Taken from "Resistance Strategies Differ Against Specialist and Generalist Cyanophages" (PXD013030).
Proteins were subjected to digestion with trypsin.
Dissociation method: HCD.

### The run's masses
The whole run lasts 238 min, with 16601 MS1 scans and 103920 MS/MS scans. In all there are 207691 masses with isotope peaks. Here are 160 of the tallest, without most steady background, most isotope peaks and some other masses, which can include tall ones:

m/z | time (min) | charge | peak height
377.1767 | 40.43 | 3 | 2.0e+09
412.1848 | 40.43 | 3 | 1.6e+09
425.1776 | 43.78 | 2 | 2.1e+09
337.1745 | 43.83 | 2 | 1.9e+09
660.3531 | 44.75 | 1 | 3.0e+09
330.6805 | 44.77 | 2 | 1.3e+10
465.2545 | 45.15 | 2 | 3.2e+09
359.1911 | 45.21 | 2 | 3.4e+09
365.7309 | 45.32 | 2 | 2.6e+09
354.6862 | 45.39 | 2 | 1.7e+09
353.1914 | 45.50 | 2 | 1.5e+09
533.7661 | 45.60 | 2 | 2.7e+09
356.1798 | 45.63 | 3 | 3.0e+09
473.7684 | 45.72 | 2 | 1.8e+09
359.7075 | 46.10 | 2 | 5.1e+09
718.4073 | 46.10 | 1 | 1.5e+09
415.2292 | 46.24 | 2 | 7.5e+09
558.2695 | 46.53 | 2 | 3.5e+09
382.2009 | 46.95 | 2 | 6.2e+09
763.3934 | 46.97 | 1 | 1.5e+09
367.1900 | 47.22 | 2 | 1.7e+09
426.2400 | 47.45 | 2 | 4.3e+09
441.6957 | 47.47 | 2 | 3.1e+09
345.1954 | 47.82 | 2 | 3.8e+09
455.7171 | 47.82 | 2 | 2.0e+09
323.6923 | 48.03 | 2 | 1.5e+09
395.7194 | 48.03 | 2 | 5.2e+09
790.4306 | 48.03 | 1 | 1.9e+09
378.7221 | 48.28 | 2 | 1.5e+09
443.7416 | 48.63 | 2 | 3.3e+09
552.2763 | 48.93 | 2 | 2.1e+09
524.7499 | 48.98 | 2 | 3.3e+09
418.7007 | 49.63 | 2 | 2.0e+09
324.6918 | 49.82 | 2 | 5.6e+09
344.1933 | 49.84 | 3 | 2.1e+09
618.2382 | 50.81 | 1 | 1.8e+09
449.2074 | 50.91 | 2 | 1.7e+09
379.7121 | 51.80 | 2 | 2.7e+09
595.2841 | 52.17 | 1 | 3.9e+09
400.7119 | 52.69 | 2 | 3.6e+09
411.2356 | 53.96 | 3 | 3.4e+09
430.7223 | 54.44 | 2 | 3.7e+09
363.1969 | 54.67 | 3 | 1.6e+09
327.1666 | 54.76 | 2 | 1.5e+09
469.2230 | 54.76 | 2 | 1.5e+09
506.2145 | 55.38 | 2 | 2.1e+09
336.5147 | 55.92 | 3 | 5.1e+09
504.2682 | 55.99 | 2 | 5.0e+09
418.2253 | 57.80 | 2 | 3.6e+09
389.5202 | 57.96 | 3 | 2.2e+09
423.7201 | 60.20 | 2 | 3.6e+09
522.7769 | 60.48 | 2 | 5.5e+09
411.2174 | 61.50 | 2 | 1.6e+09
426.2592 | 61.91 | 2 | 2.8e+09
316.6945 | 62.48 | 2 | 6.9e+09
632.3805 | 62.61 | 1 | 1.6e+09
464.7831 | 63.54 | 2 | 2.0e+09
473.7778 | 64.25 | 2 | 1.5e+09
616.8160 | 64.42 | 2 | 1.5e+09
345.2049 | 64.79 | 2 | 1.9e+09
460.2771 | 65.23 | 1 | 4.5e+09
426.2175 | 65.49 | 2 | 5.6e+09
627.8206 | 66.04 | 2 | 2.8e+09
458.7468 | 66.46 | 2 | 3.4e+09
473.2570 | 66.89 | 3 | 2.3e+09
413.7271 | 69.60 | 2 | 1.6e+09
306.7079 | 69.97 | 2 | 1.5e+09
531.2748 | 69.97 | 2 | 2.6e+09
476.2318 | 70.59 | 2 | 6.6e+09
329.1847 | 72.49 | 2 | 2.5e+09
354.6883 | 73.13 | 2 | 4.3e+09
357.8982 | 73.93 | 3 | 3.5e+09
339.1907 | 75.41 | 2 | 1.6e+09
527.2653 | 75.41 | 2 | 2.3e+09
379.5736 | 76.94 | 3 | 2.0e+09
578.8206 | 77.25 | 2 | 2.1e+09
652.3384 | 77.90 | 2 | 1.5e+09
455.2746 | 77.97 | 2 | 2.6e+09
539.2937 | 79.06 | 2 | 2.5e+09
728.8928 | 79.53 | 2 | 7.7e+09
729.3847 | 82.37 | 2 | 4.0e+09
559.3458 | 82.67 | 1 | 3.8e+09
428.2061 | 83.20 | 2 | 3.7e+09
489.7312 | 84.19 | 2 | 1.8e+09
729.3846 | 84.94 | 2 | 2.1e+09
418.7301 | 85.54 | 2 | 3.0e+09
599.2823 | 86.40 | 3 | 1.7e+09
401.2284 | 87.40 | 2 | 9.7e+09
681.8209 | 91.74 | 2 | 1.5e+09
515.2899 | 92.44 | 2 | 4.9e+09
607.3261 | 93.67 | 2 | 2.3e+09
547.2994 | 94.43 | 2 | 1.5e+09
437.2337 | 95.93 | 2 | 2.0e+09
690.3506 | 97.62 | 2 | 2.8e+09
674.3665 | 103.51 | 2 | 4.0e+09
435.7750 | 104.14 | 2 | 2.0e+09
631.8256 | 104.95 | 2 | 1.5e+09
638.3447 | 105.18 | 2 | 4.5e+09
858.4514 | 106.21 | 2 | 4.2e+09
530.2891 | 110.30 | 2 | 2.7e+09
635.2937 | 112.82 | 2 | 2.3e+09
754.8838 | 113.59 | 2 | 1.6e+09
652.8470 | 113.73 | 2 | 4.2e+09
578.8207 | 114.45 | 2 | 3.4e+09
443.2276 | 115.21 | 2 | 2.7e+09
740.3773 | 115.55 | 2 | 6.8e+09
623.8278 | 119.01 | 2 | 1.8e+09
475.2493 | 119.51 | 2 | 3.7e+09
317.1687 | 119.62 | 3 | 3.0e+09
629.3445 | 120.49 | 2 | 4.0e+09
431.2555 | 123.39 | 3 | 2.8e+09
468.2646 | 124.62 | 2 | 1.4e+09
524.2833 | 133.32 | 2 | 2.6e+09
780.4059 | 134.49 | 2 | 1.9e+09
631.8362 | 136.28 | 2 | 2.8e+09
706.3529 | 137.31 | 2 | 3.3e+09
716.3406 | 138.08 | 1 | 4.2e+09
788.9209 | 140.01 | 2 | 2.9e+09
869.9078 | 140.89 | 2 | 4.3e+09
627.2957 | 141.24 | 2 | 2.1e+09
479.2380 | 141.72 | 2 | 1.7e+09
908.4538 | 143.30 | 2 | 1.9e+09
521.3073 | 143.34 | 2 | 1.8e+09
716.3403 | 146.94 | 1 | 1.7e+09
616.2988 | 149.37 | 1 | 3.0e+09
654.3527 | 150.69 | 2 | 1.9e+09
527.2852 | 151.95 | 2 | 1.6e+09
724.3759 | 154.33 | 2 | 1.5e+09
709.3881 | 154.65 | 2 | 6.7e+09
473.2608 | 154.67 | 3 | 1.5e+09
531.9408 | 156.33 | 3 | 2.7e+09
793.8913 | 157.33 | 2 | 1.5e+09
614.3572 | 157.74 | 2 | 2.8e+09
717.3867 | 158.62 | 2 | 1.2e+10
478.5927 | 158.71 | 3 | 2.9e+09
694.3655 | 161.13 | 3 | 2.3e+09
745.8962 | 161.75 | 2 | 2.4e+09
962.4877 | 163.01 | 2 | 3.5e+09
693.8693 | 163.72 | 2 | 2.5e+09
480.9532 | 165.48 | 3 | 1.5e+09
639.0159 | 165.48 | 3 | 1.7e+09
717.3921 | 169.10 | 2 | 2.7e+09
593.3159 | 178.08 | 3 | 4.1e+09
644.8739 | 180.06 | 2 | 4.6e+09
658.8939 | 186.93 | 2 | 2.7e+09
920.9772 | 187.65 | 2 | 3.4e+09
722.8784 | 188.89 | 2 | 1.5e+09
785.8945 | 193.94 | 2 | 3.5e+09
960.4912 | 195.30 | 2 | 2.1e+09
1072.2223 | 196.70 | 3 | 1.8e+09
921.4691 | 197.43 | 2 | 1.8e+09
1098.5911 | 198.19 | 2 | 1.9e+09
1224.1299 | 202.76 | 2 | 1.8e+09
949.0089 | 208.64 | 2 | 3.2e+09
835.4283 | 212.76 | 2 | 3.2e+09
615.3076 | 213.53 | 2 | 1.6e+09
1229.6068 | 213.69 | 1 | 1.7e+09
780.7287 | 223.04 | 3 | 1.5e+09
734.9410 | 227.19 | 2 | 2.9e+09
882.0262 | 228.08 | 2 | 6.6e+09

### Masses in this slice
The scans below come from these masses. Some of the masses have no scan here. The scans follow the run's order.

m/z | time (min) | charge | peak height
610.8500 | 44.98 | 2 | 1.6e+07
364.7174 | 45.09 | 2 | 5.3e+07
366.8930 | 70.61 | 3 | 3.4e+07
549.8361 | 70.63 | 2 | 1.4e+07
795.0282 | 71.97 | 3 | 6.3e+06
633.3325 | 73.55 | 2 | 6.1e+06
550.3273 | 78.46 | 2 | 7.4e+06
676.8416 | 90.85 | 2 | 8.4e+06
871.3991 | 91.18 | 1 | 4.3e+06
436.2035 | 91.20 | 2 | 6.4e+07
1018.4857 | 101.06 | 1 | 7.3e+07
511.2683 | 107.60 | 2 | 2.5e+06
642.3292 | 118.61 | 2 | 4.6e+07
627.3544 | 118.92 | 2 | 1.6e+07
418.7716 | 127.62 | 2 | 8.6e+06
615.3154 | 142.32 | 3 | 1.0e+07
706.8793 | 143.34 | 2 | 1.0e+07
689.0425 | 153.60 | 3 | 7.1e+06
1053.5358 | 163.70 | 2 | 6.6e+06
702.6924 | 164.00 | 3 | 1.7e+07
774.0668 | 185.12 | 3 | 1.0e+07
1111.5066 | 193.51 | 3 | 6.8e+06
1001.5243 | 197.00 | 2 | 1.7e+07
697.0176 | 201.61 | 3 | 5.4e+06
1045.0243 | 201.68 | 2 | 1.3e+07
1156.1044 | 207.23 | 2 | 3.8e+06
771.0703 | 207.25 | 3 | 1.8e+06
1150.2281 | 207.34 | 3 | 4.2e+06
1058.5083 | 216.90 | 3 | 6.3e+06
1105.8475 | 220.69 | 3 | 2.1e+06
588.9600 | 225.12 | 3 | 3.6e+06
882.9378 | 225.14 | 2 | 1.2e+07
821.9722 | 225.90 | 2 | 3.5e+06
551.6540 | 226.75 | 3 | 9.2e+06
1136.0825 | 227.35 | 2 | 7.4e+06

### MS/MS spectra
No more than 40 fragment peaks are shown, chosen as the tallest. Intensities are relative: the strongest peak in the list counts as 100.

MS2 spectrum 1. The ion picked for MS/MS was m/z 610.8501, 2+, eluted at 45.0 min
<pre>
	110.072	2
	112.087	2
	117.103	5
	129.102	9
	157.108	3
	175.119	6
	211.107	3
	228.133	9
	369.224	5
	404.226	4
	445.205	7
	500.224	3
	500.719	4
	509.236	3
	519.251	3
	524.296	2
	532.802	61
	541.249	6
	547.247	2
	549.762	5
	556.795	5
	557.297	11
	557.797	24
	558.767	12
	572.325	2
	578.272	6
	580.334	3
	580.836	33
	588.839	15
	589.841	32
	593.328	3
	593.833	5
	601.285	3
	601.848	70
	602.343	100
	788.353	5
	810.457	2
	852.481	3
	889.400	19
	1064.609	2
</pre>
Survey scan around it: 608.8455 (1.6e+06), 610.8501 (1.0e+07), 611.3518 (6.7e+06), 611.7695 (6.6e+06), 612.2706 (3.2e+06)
Putative peptide: RAPAQTARPPR
Estimated confidence: 0.75
Also possible: -
What each peak is: R-NH3 immonium (112.087); y1-H2O (157.108); y1 (175.119); y3 (369.224); b5 (524.296); y10++ (532.802); precursor-H2O++ (601.848); precursor-NH3++ (602.343); b8 (852.481); y10 (1064.609)

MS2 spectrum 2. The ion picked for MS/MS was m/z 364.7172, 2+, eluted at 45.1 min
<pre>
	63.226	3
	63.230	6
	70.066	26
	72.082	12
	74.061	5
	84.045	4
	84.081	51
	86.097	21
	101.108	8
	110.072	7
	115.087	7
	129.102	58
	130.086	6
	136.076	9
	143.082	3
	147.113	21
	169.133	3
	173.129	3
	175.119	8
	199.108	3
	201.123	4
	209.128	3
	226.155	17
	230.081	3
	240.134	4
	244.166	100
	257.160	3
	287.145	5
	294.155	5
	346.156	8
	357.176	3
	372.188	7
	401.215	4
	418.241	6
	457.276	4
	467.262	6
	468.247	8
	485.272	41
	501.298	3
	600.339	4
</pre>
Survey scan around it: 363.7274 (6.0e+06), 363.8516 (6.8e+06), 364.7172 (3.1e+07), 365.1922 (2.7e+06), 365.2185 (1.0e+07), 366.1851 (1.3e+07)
Putative peptide: KGALDPK
Estimated confidence: 0.95
Also possible: -
What each peak is: P immonium (70.066); K-NH3 immonium (84.081); L/I immonium (86.097); a1 (101.108); y1-H2O (129.102); y1-NH3 (130.086); y1 (147.113); y2-H2O (226.155); b3-NH3 (240.134); y2 (244.166); b3 (257.160); int(GALD) (357.176); a5 (457.276); b5-H2O (467.262); b5-NH3 (468.247); b5 (485.272); y6 (600.339)

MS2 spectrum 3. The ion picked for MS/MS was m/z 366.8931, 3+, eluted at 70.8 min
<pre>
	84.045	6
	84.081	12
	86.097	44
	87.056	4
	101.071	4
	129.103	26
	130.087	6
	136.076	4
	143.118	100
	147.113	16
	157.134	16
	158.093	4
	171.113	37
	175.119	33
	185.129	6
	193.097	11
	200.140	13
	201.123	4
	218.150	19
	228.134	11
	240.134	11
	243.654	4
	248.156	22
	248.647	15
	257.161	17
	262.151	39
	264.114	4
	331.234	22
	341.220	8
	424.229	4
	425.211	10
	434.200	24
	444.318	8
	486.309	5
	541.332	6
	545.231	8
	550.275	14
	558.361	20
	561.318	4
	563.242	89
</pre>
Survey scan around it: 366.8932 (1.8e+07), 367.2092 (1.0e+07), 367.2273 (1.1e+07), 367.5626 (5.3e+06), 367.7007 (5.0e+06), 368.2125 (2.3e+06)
Putative peptide: QKNAVNILAK
Estimated confidence: 0.99
Also possible: -
What each peak is: Q-NH3 immonium (84.045); K-NH3 immonium (84.081); L/I immonium (86.097); N immonium (87.056); a1 (101.071); y1-H2O (129.103); y1-NH3 (130.087); y1 (147.113); y2-H2O (200.140); y2-NH3 (201.123); y2 (218.150); b2-NH3 (240.134); b2 (257.161); b5-H2O++ (262.151); y3 (331.234); int(NIL) (341.220); b4-H2O (424.229); b4-NH3 (425.211); y4 (444.318); y5-NH3 (541.332); y5 (558.361)

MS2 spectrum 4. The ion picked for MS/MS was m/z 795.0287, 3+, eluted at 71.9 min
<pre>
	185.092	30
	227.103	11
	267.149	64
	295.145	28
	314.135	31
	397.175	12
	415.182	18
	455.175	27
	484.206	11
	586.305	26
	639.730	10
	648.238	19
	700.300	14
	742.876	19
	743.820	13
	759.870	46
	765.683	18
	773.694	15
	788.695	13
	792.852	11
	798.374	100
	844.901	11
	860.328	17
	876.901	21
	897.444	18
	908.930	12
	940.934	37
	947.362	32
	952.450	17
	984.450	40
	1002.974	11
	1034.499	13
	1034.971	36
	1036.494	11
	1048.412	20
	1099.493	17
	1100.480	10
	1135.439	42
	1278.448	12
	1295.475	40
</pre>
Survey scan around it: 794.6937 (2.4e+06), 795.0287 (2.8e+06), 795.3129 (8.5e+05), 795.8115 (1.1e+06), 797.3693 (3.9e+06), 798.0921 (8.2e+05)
Putative peptide: SPETSGASM[Oxidation]PQSTAHVPDGEQPR at M+1
Estimated confidence: 0.90
Also possible: -
What each peak is: b2 (185.092); int(PE) (227.103); b3 (314.135); b4-H2O (397.175); b4 (415.182); b5-H2O (484.206); y14++ (759.870); y22+++ (765.683); precursor-H2O+++ (788.695); b16++ (792.852); y7 (798.374); y16-CH4SO++ (844.901); y16++ (876.901); y8 (897.444); y18-CH4SO++ (908.930); y18++ (940.934); y19-CH4SO++ (952.450); y19++ (984.450); y20-CH4SO++ (1002.974); y9 (1034.499); y20++ (1034.971); y21++ (1099.493)

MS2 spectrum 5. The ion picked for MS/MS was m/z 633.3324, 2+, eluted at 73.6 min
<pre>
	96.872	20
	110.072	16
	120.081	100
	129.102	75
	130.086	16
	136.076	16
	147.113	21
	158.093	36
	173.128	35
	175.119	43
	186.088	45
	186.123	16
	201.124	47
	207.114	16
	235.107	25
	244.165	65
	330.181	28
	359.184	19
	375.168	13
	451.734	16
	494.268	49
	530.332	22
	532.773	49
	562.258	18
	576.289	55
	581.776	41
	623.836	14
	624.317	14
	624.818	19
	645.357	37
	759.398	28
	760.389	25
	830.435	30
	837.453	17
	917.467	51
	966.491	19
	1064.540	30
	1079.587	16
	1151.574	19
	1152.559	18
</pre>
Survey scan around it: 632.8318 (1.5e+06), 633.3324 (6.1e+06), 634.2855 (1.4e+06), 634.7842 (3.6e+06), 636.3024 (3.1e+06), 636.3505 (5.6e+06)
Putative peptide: unidentified

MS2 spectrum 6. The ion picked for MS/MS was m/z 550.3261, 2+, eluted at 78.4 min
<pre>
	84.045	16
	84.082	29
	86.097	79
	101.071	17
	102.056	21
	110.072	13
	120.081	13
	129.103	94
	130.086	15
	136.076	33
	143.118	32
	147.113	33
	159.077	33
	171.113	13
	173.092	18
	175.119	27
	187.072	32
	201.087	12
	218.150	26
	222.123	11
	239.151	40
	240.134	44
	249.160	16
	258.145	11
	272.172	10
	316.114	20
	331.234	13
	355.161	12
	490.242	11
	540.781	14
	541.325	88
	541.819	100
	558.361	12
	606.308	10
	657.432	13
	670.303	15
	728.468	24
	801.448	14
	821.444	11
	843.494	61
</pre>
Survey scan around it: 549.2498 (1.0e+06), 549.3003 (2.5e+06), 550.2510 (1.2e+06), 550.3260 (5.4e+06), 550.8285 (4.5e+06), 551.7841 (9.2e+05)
Against scan 3, this peptide measures about 0.98 Da heavier. Shared peaks include scan 3's y1, y2, y3 and y5.
Putative peptide: QKN[Deamidated]AVNILAK
Estimated confidence: 0.99
Also possible: -
What each peak is: Q-NH3 immonium (84.045); K-NH3 immonium (84.082); L/I immonium (86.097); a1 (101.071); y1-H2O (129.103); y1-NH3 (130.086); int(AV-CO) (143.118); y1 (147.113); int(N[Deamidated]A-CO) (159.077); int(AV) (171.113); int(N[Deamidated]A) (187.072); y2 (218.150); b2-H2O (239.151); b2-NH3 (240.134); y3 (331.234); b3-NH3 (355.161); precursor-H2O++ (541.325); precursor-NH3++ (541.819); y5 (558.361); y6 (657.432); y7 (728.468); y8 (843.494)

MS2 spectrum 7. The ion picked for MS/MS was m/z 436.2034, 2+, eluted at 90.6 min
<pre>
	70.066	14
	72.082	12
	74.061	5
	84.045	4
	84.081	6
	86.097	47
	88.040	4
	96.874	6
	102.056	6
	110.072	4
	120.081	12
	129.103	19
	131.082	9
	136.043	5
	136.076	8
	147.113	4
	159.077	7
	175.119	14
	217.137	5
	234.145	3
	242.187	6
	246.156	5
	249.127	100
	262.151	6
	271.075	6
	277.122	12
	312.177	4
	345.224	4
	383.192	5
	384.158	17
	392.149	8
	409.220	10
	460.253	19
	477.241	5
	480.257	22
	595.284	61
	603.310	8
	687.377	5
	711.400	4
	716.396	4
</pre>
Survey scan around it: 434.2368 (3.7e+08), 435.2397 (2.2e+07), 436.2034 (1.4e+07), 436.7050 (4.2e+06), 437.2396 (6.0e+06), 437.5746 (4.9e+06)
Putative peptide: M[Dioxidation]LDAFSR
Estimated confidence: 0.90
Also possible: -
What each peak is: L/I immonium (86.097); D immonium (88.040); F immonium (120.081); a1 (136.043); y1 (175.119); a2 (249.127); y2 (262.151); b2 (277.122); b3 (392.149); y3 (409.220); y4 (480.257); y5 (595.284)

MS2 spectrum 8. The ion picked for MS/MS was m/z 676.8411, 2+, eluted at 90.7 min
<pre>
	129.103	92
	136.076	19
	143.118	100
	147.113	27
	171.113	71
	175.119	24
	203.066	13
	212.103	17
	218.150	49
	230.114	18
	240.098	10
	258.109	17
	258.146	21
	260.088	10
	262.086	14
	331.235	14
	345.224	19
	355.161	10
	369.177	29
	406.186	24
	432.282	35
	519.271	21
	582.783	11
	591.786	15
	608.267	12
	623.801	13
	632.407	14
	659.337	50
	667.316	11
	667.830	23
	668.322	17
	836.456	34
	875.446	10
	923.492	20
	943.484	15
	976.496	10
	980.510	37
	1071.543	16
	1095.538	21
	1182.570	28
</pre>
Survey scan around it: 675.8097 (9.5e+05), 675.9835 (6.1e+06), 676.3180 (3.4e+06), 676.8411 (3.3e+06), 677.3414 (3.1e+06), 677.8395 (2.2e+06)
Putative peptide: GLSDGSGM[Oxidation]TVTIAK
Estimated confidence: 0.99
Also possible: -
What each peak is: y1-H2O (129.103); a2 (143.118); y1 (147.113); b2 (171.113); int(SD) (203.066); y2 (218.150); b3 (258.146); int(SDG) (260.088); y3 (331.235); b4-H2O (355.161); y4 (432.282); y12-H2O++ (582.783); y12++ (591.786); precursor-H2O++ (667.830); precursor-NH3++ (668.322); y8 (836.456); y9 (923.492); y10 (980.510); y11 (1095.538); y12 (1182.570)

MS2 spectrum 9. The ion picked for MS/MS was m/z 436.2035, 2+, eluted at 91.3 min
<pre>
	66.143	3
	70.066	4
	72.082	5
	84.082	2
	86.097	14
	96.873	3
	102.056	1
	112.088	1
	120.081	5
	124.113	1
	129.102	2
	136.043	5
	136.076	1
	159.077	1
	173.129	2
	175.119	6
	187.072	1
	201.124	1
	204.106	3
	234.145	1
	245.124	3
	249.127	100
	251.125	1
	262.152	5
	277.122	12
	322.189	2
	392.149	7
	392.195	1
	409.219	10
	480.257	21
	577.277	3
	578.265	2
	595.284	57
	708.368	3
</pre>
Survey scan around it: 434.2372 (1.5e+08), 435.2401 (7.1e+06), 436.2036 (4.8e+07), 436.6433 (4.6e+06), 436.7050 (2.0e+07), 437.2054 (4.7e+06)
Same precursor as scan 7. Recurring here: scan 7's b2, b3, y1, y2, y3, y4 and y5.
Putative peptide: M[Dioxidation]LDAFSR
Estimated confidence: 0.90
Also possible: -
What each peak is: L/I immonium (86.097); R-NH3 immonium (112.088); F immonium (120.081); a1 (136.043); int(DA-CO) (159.077); y1 (175.119); int(DA) (187.072); y2-NH3 (245.124); a2 (249.127); y2 (262.152); b2 (277.122); b3 (392.149); y3-NH3 (392.195); y3 (409.219); y4 (480.257); y5-H2O (577.277); y5 (595.284); y6 (708.368)

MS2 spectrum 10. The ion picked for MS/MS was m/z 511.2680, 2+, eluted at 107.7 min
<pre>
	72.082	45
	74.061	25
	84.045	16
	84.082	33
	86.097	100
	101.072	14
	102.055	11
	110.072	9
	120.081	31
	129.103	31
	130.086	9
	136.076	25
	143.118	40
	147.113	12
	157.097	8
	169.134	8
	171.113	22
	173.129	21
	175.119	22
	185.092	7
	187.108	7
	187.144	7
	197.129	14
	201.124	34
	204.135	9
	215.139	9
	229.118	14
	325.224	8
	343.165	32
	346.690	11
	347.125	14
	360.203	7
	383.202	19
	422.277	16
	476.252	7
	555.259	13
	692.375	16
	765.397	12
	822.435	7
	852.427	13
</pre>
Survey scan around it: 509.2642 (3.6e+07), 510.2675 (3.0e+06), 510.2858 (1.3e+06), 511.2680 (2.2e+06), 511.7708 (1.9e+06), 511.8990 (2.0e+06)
Putative peptide: DITPSYIGR
Estimated confidence: 0.85
Also possible: -
What each peak is: T immonium (74.061); L/I immonium (86.097); Y immonium (136.076); y1 (175.119); a2 (201.124); b2 (229.118); y6++ (346.690); y6 (692.375)

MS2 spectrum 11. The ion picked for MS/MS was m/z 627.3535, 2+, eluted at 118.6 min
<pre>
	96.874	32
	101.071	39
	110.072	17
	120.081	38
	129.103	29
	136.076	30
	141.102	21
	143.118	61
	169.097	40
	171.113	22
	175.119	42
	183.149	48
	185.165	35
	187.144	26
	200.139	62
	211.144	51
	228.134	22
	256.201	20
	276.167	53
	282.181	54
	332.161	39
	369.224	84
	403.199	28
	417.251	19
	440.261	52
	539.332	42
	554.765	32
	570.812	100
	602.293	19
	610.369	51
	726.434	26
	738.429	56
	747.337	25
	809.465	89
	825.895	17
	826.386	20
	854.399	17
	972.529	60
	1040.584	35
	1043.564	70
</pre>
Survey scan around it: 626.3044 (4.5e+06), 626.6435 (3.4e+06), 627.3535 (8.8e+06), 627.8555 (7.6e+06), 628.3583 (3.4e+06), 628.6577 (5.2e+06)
Putative peptide: LPAYAQAVAPPR
Estimated confidence: 0.99
Also possible: -
What each peak is: Q immonium (101.071); Y immonium (136.076); int(PA-CO) (141.102); int(AV-CO) (143.118); int(PA) (169.097); int(AV) (171.113); y1 (175.119); a2 (183.149); b2 (211.144); b3 (282.181); int(PAY) (332.161); y3 (369.224); int(PAYA) (403.199); y4 (440.261); y5 (539.332); y11++ (570.812); int(PAYAQA) (602.293); y6 (610.369); y7 (738.429); y8 (809.465); y9 (972.529); y10 (1043.564)

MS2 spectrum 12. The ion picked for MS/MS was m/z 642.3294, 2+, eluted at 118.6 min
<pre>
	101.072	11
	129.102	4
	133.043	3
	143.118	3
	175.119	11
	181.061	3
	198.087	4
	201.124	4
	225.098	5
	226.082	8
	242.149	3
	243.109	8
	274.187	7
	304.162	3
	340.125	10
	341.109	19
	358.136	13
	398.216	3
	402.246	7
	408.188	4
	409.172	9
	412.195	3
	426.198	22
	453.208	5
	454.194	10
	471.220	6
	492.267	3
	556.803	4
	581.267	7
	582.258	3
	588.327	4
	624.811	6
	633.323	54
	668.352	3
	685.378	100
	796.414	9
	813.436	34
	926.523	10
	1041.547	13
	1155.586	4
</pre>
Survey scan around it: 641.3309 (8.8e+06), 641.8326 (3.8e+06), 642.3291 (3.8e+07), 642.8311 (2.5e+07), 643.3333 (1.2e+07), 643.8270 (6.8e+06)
Putative peptide: QNDIQPWQVR
Estimated confidence: 0.99
Also possible: -
What each peak is: a1 (101.072); y1 (175.119); b2-H2O (225.098); b2-NH3 (226.082); int(IQ) (242.149); b2 (243.109); y2 (274.187); b3-H2O (340.125); b3-NH3 (341.109); b3 (358.136); y3 (402.246); int(QPW) (412.195); b4-H2O (453.208); b4-NH3 (454.194); b4 (471.220); b5-H2O (581.267); b5-NH3 (582.258); y4 (588.327); precursor-H2O++ (633.323); y5-NH3 (668.352); y5 (685.378); y6-NH3 (796.414); y6 (813.436); y7 (926.523); y8 (1041.547); y9 (1155.586)

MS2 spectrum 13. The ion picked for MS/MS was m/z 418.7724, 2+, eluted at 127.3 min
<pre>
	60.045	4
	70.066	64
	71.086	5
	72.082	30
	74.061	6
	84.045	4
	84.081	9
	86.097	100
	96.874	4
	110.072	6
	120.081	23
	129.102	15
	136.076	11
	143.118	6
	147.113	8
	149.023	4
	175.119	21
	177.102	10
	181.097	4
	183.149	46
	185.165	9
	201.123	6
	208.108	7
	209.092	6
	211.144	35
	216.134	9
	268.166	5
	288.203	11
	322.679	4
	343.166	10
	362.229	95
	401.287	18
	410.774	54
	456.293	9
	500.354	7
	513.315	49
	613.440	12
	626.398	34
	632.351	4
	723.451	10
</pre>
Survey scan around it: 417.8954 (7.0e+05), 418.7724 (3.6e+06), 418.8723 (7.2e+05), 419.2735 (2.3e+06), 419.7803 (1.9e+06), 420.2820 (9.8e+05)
Putative peptide: LPLGPLAR
Estimated confidence: 0.98
Also possible: -
What each peak is: P immonium (70.066); L/I immonium (86.097); y1 (175.119); a2 (183.149); b2 (211.144); int(PLG) (268.166); y7++ (362.229); y4 (456.293); y5 (513.315); y6 (626.398); y7 (723.451)

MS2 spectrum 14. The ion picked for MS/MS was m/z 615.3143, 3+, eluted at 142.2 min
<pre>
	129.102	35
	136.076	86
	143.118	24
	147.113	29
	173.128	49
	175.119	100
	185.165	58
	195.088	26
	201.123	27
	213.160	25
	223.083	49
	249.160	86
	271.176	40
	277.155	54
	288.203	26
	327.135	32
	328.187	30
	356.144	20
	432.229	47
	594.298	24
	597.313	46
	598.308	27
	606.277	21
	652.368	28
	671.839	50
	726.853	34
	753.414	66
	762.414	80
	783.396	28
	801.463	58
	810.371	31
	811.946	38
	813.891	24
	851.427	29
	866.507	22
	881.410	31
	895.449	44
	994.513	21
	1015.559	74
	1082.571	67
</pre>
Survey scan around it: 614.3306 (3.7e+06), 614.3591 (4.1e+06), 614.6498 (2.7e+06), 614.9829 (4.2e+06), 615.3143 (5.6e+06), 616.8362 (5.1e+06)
Putative peptide: IYITNQDVGFMKPGMK at M+2
Estimated confidence: 0.90
Also possible: -
What each peak is: y1-H2O (129.102); Y immonium (136.076); y1 (147.113); a2 (249.160); b2 (277.155); y4 (432.229); y13++ (726.853); y14++ (783.396); y8 (895.449); y9 (994.513)

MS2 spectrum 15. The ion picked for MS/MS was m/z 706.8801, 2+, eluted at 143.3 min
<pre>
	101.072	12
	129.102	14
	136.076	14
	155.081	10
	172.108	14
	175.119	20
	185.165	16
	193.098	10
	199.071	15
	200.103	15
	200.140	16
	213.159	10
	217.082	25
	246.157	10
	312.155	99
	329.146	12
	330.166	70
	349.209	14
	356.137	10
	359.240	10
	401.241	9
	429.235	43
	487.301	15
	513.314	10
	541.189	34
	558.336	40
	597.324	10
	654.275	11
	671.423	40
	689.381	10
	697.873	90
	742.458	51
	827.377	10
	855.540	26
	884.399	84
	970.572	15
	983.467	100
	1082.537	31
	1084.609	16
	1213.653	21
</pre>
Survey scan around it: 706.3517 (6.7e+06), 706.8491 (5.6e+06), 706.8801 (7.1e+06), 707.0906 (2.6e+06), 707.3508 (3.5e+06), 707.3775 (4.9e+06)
Putative peptide: QAENDLALAQLAR
Estimated confidence: 0.99
Also possible: -
What each peak is: a1 (101.072); a2 (172.108); y1 (175.119); b2 (200.103); y2 (246.157); b3 (329.146); y3 (359.240); y4 (487.301); b5-NH3 (541.189); y5 (558.336); b6-NH3 (654.275); y6 (671.423); precursor-H2O++ (697.873); y7 (742.458); y8 (855.540); y9 (970.572); y10 (1084.609); y11 (1213.653)
Apparently also in the isolation window: DTLVVGDDTFTTK (2+), giving b2 (217.082); b3 (330.166); y3 (349.209); b4 (429.235); y5 (597.324); y7 (827.377); y8 (884.399); y9 (983.467); y10 (1082.537)

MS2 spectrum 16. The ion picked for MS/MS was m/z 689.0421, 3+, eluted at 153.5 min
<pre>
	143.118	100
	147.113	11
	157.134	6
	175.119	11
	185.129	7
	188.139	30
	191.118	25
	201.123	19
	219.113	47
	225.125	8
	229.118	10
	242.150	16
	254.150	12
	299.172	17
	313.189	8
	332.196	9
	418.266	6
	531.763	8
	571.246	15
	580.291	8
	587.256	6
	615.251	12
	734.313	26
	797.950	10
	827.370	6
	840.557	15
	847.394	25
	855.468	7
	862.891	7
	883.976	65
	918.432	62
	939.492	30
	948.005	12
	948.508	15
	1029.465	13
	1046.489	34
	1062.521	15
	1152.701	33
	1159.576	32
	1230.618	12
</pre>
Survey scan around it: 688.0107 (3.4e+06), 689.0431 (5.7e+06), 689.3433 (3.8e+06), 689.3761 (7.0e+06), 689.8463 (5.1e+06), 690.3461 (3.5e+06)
Putative peptide: [Carbamidomethyl]-LQGDFASHPSQPLVIASLK
Estimated confidence: 0.35
Also possible: -
What each peak is: a1 (143.118); y1 (147.113); int(IA-CO) (157.134); int(IA) (185.129); int(FA-CO) (191.118); y4-NH3++ (201.123); int(FA) (219.113); b2 (299.172); y4 (418.266); y15++ (797.950); y8 (840.557); y16++ (855.468); y17++ (883.976); y18-NH3++ (939.492); y18++ (948.005); y18++ iso1 (948.508); y11 (1152.701)

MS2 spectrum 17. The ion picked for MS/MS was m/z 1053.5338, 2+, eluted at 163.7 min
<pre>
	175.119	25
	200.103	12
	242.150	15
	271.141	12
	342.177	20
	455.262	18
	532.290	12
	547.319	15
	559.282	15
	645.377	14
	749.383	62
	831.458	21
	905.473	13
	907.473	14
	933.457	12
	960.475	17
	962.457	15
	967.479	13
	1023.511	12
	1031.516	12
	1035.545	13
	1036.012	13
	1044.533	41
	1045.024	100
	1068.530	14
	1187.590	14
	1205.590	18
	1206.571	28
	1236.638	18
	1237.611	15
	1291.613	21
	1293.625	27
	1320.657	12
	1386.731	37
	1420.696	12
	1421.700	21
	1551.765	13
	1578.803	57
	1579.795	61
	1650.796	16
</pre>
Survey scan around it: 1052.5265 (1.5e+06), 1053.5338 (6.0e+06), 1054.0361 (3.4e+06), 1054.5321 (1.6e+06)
Putative peptide: QLALEAFQHTAAYDTAISR
Estimated confidence: 0.90
Also possible: -
What each peak is: y1 (175.119); b2 (242.150); y5 (547.319); y9 (967.479); precursor-H2O++ (1044.533); precursor-NH3++ (1045.024); y10 (1068.530); y11-H2O (1187.590); y11 (1205.590); y14 (1551.765)
Apparently also in the isolation window: GAAAALASATIDADGVPSGYTPK (2+), giving b3 (200.103); b4 (271.141); b5 (342.177); b6 (455.262); y7 (749.383); y9 (905.473); y12 (1206.571); y14 (1420.696)

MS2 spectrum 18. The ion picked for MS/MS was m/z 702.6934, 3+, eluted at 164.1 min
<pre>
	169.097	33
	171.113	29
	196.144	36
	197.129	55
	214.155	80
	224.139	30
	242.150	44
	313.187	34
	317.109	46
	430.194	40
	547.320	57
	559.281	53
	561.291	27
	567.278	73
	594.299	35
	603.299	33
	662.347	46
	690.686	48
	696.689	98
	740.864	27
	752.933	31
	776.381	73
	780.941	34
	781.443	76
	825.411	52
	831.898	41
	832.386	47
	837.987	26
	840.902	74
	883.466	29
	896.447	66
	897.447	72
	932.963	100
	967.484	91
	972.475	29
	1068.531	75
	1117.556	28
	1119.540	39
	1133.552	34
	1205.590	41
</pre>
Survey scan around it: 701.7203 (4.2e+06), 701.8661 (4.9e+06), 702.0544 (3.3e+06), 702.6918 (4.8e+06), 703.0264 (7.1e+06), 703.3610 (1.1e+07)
Same neutral mass as scan 17, in a different charge state and at about the same time. Shared peaks include that scan's b2, y5, y9, y10 and y11.
Putative peptide: QLALEAFQHTAAYDTAISR
Estimated confidence: 0.99
Also possible: -
What each peak is: a2 (214.155); b2-H2O (224.139); b2 (242.150); b3 (313.187); y5 (547.320); b10-H2O++ (561.291); y11-H2O++ (594.299); y11++ (603.299); y6 (662.347); precursor-H2O+++ (696.689); y13++ (740.864); y14++ (776.381); y7 (825.411); y15-H2O++ (831.898); y15-NH3++ (832.386); y15++ (840.902); b8-H2O (883.466); y8 (896.447); y16++ (897.447); y17++ (932.963); y9 (967.484); y10 (1068.531); y11 (1205.590)

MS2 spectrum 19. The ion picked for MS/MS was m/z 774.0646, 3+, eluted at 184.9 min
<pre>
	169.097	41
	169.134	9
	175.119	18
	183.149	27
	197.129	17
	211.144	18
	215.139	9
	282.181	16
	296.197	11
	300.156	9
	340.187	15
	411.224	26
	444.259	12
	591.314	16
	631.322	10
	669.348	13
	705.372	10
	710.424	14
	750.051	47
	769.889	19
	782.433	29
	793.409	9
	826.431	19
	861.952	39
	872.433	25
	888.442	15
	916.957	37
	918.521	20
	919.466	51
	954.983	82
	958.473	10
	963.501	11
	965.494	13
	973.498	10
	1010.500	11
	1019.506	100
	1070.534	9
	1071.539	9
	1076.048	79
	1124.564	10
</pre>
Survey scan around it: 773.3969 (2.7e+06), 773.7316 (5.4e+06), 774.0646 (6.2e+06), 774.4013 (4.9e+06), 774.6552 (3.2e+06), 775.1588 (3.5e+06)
Putative peptide: APLEADAIELDRQDLPNPWR at M+1
Estimated confidence: 0.99
Also possible: -
What each peak is: b2 (169.097); y1 (175.119); int(PL-CO) (183.149); int(PL) (211.144); b3 (282.181); int(DAI) (300.156); int(PLE) (340.187); b4 (411.224); y9++ (591.314); y5 (669.348); y11++ (705.372); y19+++ (750.051); y12++ (769.889); y6 (782.433); y13++ (826.431); y14++ (861.952); y15++ (919.466); y16++ (954.983); y17-H2O++ (1010.500); y17++ (1019.506); y18++ (1076.048); y19++ (1124.564)

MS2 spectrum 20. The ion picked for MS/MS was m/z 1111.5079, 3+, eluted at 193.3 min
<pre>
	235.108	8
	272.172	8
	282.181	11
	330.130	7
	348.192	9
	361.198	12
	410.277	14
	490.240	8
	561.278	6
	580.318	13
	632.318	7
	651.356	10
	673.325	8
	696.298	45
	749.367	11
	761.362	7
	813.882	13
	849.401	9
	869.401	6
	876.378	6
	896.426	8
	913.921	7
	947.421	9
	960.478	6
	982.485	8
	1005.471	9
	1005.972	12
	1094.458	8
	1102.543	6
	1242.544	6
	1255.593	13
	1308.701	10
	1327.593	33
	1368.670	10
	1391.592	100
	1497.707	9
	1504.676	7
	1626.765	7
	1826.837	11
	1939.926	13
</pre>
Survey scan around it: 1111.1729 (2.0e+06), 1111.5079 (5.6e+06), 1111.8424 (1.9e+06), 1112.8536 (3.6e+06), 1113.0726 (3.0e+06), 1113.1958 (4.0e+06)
Putative peptide: AYIYKN[Deamidated]DLGTDIEEAEIPAEM[Oxidation]ADEAAEWR at M+2
Estimated confidence: 0.90
Also possible: -
What each peak is: b2 (235.108); int(IPA) (282.181); int(EEA) (330.130); b3 (348.192); y2 (361.198); y3 (490.240); y4 (561.278); y5 (632.318); y12++ (696.298); b13++ (749.367); y6 (761.362); b14++ (813.882); b15++ (849.401); b7 (869.401); y7 (876.378); b16++ (913.921); y8 (947.421); b8 (982.485); y9 (1094.458); b11 (1255.593); y12-CH4SO (1327.593); b12 (1368.670); y12 (1391.592); b13 (1497.707); y13 (1504.676); b14 (1626.765); b16 (1826.837); b17 (1939.926)

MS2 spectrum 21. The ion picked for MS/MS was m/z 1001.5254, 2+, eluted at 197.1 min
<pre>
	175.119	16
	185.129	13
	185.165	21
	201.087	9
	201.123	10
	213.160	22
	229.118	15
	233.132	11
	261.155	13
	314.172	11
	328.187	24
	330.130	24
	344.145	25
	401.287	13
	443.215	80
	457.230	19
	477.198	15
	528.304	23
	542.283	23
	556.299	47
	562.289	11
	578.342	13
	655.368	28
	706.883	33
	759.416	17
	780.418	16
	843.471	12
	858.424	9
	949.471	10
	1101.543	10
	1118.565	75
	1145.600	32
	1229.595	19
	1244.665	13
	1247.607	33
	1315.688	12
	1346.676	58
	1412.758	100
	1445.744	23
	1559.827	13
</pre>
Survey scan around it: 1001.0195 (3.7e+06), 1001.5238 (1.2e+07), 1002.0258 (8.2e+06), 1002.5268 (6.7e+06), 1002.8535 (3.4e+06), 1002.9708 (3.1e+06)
Putative peptide: IAEEFPAVC[Carbamidomethyl]DQELVLIR
Estimated confidence: 0.98
Also possible: -
What each peak is: y1 (175.119); b2 (185.129); b3 (314.172); int(AEE) (330.130); y3 (401.287); b4 (443.215); int(AEEF) (477.198); y12++ (706.883); y13++ (780.418); y9 (1145.600); y10 (1244.665); y12 (1412.758); y13 (1559.827)
Apparently also in the isolation window: LVDDLVVEPFDHTFLNK (2+), giving b2 (213.160); y2 (261.155); b3 (328.187); b5 (556.299); b6 (655.368); y6 (759.416); y9 (1118.565); y10 (1247.607); y11 (1346.676); y12 (1445.744)

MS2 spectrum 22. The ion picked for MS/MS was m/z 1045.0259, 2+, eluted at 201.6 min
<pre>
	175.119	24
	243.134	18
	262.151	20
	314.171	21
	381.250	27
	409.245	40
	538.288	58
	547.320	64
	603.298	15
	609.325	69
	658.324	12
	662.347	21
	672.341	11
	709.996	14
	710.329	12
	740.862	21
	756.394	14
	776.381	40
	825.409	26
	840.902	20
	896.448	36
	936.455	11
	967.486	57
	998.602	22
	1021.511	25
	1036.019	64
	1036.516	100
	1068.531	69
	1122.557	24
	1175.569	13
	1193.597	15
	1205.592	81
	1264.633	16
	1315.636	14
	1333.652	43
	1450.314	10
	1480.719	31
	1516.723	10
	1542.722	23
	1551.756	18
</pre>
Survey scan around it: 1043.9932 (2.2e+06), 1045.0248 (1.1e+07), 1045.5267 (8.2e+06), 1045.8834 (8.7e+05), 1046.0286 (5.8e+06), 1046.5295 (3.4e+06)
Compared with scan 17, the neutral mass is about 17.02 Da lighter. The peaks in common include scan 17's y1, y5, y9, y10, y11 and y14.
Putative peptide: [Gln->pyro-Glu]-QLALEAFQHTAAYDTAISR
Estimated confidence: 0.99
Also possible: -
What each peak is: y1 (175.119); int(LE) (243.134); y2 (262.151); int(ALE) (314.171); a4 (381.250); b4 (409.245); b5 (538.288); y5 (547.320); y11++ (603.298); b6 (609.325); y12-H2O++ (658.324); y6 (662.347); y13++ (740.862); b7 (756.394); y14++ (776.381); y7 (825.409); y15++ (840.902); y8 (896.448); y9 (967.486); b9 (1021.511); precursor-H2O++ (1036.019); precursor-NH3++ (1036.516); y10 (1068.531); b10 (1122.557); b11 (1193.597); y11 (1205.592); b12 (1264.633); y12-H2O (1315.636); y12 (1333.652); y13 (1480.719); b14 (1542.722); y14 (1551.756)

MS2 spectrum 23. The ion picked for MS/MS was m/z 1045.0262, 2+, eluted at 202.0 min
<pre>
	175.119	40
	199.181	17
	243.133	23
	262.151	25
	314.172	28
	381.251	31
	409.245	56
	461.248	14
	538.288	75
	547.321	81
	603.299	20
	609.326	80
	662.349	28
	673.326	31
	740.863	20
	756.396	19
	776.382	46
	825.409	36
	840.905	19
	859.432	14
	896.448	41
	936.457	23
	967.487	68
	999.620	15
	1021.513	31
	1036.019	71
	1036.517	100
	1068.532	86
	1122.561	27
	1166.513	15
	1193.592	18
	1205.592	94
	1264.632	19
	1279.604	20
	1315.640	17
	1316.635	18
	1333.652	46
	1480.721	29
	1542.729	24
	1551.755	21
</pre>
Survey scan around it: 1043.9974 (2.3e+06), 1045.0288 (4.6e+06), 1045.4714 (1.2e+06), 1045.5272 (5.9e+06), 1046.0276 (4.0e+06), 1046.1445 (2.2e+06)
Same precursor as scan 22 and at about the same time. The peaks in common include that scan's y11, y11++, y12, y13, y13++, y14, y14++ and y15++.
Putative peptide: [Gln->pyro-Glu]-QLALEAFQHTAAYDTAISR
Estimated confidence: 0.99
Also possible: -
What each peak is: y1 (175.119); int(LE) (243.133); y2 (262.151); int(ALE) (314.172); a4 (381.251); b4 (409.245); b5 (538.288); y5 (547.321); y11++ (603.299); b6 (609.326); y6 (662.349); y13++ (740.863); b7 (756.396); y14++ (776.382); y7 (825.409); y15++ (840.905); y8 (896.448); y9 (967.487); b9 (1021.513); precursor-H2O++ (1036.019); precursor-NH3++ (1036.517); y10 (1068.532); b10 (1122.561); b11 (1193.592); y11 (1205.592); b12 (1264.632); y12-H2O (1315.640); y12-NH3 (1316.635); y12 (1333.652); y13 (1480.721); b14 (1542.729); y14 (1551.755)

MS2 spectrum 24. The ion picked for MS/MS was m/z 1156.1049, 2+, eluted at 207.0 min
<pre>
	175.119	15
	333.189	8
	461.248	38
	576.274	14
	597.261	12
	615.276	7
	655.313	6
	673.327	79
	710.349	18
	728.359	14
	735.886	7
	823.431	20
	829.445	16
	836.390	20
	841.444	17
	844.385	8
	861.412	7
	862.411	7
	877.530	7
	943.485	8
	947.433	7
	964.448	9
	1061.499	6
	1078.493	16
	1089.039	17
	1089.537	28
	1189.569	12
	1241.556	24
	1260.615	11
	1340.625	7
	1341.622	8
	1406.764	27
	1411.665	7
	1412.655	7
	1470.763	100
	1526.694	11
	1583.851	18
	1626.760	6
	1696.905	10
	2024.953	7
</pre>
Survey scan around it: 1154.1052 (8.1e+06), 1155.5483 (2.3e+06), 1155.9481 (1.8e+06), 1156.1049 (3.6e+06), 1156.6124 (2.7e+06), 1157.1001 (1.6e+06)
Putative peptide: GSAGGDGLLLPLAM[Oxidation]VNPSLEEVR
Estimated confidence: 0.90
Also possible: -
What each peak is: y1 (175.119); b8-H2O (597.261); b8 (615.276); b9-H2O (710.349); b9 (728.359); y13++ (735.886); b10-H2O (823.431); y7 (829.445); b10 (841.444); y8 (943.485); y11 (1260.615); y13-CH4SO (1406.764); y13 (1470.763); y14 (1583.851)

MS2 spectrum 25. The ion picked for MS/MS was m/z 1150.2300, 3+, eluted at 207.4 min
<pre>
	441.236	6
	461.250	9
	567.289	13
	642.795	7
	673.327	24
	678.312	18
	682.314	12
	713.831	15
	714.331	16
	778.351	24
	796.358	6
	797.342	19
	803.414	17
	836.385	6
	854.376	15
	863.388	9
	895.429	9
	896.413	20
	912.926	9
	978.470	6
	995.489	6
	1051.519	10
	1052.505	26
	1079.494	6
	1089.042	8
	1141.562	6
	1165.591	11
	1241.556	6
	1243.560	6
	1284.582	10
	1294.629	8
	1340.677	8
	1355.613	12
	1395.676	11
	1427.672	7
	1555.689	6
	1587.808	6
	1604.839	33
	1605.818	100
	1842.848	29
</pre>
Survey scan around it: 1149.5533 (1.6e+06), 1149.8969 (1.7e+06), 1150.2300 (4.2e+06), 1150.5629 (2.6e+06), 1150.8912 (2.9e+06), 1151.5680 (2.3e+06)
Putative peptide: AEC[Carbamidomethyl]RPQWDQLAAESTVPITELGVVN[Deamidated]DGSTFR at M+1
Estimated confidence: 0.90
Also possible: -
What each peak is: int(PITE) (441.236); y5 (567.289); b10++ (642.795); b11++ (678.312); y6 (682.314); b12++ (713.831); b12++ iso1 (714.331); b13++ (778.351); y7 (797.342); y15++ (803.414); b15-H2O++ (863.388); y8 (896.413); b16-H2O++ (912.926); y9 (995.489); y10 (1052.505); y11 (1165.591); b10 (1284.582); y12 (1294.629); b11 (1355.613); y13 (1395.676); b13 (1555.689); y15-H2O (1587.808); y15 (1605.818); b16 (1842.848)

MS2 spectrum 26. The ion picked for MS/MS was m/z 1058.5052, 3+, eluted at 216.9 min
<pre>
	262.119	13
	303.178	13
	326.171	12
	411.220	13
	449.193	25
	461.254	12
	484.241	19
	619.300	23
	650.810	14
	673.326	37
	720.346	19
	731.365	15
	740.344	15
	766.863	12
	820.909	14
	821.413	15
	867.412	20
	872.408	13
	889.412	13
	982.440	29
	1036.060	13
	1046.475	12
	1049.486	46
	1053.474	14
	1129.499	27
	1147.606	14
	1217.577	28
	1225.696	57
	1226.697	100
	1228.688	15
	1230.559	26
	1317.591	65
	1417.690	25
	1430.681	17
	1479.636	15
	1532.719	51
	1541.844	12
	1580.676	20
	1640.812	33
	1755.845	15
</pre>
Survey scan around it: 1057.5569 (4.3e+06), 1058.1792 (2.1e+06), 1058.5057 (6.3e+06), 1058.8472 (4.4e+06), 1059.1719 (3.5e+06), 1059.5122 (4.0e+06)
Putative peptide: RPC[Carbamidomethyl]FAVSGSSPATVDPLLSTFDFTGIC[Carbamidomethyl]NR at M+1
Estimated confidence: 0.90
Also possible: -
What each peak is: int(DPL) (326.171); y3 (449.193); int(PATVD) (484.241); y5 (619.300); b13-H2O++ (650.810); y6 (720.346); b6 (731.365); b15++ (766.863); y14++ (820.909); y14++ iso1 (821.413); y7 (867.412); y8 (982.440); b10 (1049.486); b12 (1217.577); y10 (1230.559); y11 (1317.591); b14 (1417.690); y12 (1430.681); b15 (1532.719); y14 (1640.812); y15 (1755.845)

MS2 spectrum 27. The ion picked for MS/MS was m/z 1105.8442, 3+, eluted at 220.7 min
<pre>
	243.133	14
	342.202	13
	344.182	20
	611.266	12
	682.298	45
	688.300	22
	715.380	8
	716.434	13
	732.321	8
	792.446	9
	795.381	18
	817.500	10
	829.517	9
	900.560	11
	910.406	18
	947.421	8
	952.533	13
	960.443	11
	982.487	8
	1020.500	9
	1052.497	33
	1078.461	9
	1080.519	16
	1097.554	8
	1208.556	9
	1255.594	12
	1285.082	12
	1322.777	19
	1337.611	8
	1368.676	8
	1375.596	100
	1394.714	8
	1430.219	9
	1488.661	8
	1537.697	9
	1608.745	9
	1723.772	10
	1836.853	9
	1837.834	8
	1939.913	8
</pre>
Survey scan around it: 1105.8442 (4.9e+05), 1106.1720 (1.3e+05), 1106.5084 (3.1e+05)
Putative peptide: AYIYKN[Deamidated]DLGTDIEEAEIPAEMADEAAEWR at M+1
Estimated confidence: 0.90
Also possible: -
What each peak is: y12++ (688.300); y8 (947.421); b8 (982.487); y9 (1078.461); b12 (1368.676); y12 (1375.596); b14-H2O (1608.745); b17 (1939.913)

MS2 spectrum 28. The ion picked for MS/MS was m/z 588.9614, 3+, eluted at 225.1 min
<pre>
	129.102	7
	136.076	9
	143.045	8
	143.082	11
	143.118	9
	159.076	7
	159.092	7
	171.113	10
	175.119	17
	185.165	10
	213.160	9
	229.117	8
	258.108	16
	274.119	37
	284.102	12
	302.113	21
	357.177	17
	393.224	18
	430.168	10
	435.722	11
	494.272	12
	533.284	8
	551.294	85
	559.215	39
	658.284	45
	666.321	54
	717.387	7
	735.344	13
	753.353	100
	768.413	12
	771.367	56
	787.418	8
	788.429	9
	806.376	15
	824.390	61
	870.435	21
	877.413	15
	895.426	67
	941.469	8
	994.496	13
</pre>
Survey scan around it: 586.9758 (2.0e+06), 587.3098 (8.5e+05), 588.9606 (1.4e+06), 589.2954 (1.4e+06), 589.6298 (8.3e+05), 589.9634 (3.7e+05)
Putative peptide: DWQEVLVAASDGTFAR
Estimated confidence: 0.90
Also possible: -
What each peak is: int(AA) (143.082); int(VA-CO) (143.118); int(AS) (159.076); W immonium (159.092); int(VA) (171.113); y1 (175.119); int(VL-CO) (185.165); int(VL) (213.160); int(EV) (229.117); int(QE) (258.108); a2 (274.119); b2-H2O (284.102); b2 (302.113); int(QEV) (357.177); y3 (393.224); b3 (430.168); y4 (494.272); y5-H2O (533.284); y5 (551.294); b4 (559.215); b5 (658.284); y6 (666.321); y7-H2O (735.344); y7 (753.353); b6 (771.367); y8-H2O (806.376); y8 (824.390); b7 (870.435); y9-H2O (877.413); y9 (895.426); b8 (941.469); y10 (994.496)

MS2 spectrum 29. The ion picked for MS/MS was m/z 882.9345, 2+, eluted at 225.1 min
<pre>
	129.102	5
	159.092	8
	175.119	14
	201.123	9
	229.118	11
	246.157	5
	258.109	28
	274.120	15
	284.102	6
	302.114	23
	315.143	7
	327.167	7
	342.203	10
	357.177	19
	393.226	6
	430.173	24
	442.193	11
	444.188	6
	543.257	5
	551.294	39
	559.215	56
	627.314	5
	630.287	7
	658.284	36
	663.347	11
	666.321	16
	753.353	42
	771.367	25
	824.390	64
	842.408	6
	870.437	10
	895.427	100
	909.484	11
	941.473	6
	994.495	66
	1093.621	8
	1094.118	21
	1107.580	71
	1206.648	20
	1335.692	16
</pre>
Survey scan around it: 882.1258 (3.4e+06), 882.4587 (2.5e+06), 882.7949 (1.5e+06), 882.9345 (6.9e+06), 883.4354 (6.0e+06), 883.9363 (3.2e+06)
Same neutral mass as scan 28, at another charge and at about the same time. Shared peaks include that scan's y1, y3, y5, y6, y7, y8, y9 and y10.
Putative peptide: DWQEVLVAASDGTFAR
Estimated confidence: 0.99
Also possible: -
What each peak is: W immonium (159.092); y1 (175.119); int(EV-CO) (201.123); int(EV) (229.118); y2 (246.157); int(QE) (258.109); a2 (274.120); b2-H2O (284.102); b2 (302.114); int(WQ) (315.143); int(EVL) (342.203); int(QEV) (357.177); y3 (393.226); b3 (430.173); int(WQE) (444.188); int(WQEV) (543.257); y5 (551.294); b4 (559.215); a5 (630.287); b5 (658.284); y6 (666.321); y7 (753.353); b6 (771.367); y8 (824.390); b7 (870.437); y9 (895.427); b8 (941.473); y10 (994.495); y11 (1107.580); y12 (1206.648); y13 (1335.692)

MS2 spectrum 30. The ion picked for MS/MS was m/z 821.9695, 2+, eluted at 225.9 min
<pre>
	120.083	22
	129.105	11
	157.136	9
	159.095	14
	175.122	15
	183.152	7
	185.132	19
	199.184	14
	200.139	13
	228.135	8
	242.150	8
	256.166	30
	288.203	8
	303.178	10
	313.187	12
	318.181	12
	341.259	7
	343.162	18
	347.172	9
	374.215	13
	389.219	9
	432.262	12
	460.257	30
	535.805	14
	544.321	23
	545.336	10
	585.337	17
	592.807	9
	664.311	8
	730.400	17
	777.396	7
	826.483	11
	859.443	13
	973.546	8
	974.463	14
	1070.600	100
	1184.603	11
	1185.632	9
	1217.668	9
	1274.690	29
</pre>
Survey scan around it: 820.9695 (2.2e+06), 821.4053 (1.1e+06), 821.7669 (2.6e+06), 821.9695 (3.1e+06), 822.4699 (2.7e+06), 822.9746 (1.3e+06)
Putative peptide: IAAIGFPFGALPAELR
Estimated confidence: 0.99
Also possible: -
What each peak is: F immonium (120.083); a2 (157.136); y1 (175.122); int(AIG) (242.150); b3 (256.166); y2 (288.203); int(AAIG) (313.187); int(IGF) (318.181); int(AIGF) (389.219); y10++ (535.805); y5 (585.337); y8 (826.483); y9 (973.546); y10 (1070.600); y11 (1217.668); y12 (1274.690)

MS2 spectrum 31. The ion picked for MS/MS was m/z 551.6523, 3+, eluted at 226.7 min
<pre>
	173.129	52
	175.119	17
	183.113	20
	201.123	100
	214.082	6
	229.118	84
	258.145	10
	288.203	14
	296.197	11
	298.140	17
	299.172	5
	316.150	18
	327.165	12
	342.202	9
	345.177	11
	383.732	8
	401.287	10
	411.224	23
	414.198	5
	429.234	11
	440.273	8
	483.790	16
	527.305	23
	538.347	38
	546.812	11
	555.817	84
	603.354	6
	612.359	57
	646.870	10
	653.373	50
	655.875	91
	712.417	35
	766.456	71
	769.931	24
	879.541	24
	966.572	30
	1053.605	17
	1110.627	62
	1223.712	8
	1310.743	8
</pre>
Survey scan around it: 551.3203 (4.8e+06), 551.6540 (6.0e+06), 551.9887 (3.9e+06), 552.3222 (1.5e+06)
Putative peptide: IDISLGSSIIDHLLR at M+1
Estimated confidence: 0.99
Also possible: -
What each peak is: y1 (175.119); a2 (201.123); b2 (229.118); int(SLG) (258.145); y2 (288.203); int(DIS-H2O) (298.140); int(DIS) (316.150); b3 (342.202); int(SLGS) (345.177); y6++ (383.732); y3 (401.287); b4-H2O (411.224); b4 (429.234); y7++ (440.273); y8++ (483.790); y9++ (527.305); y4 (538.347); y10-H2O++ (546.812); y10++ (555.817); y11-H2O++ (603.354); y11++ (612.359); y12-H2O++ (646.870); y5 (653.373); y12++ (655.875); y13++ (712.417); y6 (766.456); y14++ (769.931); y7 (879.541); y8 (966.572); y9 (1053.605); y10 (1110.627); y11 (1223.712); y12 (1310.743)

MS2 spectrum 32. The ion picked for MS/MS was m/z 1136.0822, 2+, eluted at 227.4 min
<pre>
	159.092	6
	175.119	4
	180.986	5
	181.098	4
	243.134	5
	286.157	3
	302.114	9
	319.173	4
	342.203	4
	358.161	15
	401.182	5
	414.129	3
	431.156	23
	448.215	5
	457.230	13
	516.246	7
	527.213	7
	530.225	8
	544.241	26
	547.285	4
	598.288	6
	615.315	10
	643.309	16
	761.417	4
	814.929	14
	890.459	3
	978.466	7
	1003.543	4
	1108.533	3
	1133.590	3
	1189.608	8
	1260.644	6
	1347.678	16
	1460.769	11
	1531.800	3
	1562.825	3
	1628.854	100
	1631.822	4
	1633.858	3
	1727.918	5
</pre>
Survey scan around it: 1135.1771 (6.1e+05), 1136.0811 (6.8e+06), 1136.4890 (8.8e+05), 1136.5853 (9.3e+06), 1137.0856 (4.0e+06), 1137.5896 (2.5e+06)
Putative peptide: WDELVPALSAGELETLVESGR
Estimated confidence: 0.99
Also possible: -
What each peak is: W immonium (159.092); y1 (175.119); int(EL) (243.134); b2 (302.114); y3 (319.173); int(ELV) (342.203); int(DEL) (358.161); b3 (431.156); y4 (448.215); int(DELV) (457.230); a4 (516.246); b4 (544.241); y5 (547.285); a5 (615.315); b5 (643.309); y7 (761.417); y16++ (814.929); y8 (890.459); y9 (1003.543); y11 (1189.608); y12 (1260.644); y13 (1347.678); y14 (1460.769); y15 (1531.800); y16 (1628.854); y17 (1727.918)

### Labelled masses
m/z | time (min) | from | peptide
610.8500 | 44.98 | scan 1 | RAPAQTARPPR (uncertain)
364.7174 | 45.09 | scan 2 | KGALDPK
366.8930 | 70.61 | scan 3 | QKNAVNILAK
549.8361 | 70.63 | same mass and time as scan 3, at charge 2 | QKNAVNILAK
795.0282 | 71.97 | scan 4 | SPETSGASM[Oxidation]PQSTAHVPDGEQPR at M+1
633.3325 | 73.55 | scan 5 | unknown
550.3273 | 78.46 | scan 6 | QKN[Deamidated]AVNILAK
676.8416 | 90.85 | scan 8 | GLSDGSGM[Oxidation]TVTIAK
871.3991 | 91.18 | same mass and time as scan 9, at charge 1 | M[Dioxidation]LDAFSR
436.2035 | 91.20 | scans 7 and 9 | M[Dioxidation]LDAFSR
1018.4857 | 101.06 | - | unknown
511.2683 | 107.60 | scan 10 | DITPSYIGR
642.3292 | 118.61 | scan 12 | QNDIQPWQVR
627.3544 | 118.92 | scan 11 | LPAYAQAVAPPR
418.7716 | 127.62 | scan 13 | LPLGPLAR
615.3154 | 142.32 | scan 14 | IYITNQDVGFMKPGMK at M+2
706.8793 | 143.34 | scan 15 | QAENDLALAQLAR
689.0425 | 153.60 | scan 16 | [Carbamidomethyl]-LQGDFASHPSQPLVIASLK (only a guess)
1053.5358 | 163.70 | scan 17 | QLALEAFQHTAAYDTAISR
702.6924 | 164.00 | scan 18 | QLALEAFQHTAAYDTAISR
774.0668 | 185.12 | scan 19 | APLEADAIELDRQDLPNPWR at M+1
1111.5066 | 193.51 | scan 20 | AYIYKN[Deamidated]DLGTDIEEAEIPAEM[Oxidation]ADEAAEWR at M+2
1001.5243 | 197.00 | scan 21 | IAEEFPAVC[Carbamidomethyl]DQELVLIR
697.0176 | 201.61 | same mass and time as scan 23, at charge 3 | [Gln->pyro-Glu]-QLALEAFQHTAAYDTAISR
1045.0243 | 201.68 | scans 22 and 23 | [Gln->pyro-Glu]-QLALEAFQHTAAYDTAISR
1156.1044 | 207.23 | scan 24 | GSAGGDGLLLPLAM[Oxidation]VNPSLEEVR
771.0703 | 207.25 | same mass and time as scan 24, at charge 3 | GSAGGDGLLLPLAM[Oxidation]VNPSLEEVR
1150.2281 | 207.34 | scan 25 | AEC[Carbamidomethyl]RPQWDQLAAESTVPITELGVVN[Deamidated]DGSTFR at M+1
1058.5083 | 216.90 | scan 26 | RPC[Carbamidomethyl]FAVSGSSPATVDPLLSTFDFTGIC[Carbamidomethyl]NR at M+1
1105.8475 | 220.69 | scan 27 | AYIYKN[Deamidated]DLGTDIEEAEIPAEMADEAAEWR at M+1
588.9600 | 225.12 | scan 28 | DWQEVLVAASDGTFAR
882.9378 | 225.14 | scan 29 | DWQEVLVAASDGTFAR
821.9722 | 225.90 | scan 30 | IAAIGFPFGALPAELR
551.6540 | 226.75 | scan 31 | IDISLGSSIIDHLLR at M+1
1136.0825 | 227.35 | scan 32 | WDELVPALSAGELETLVESGR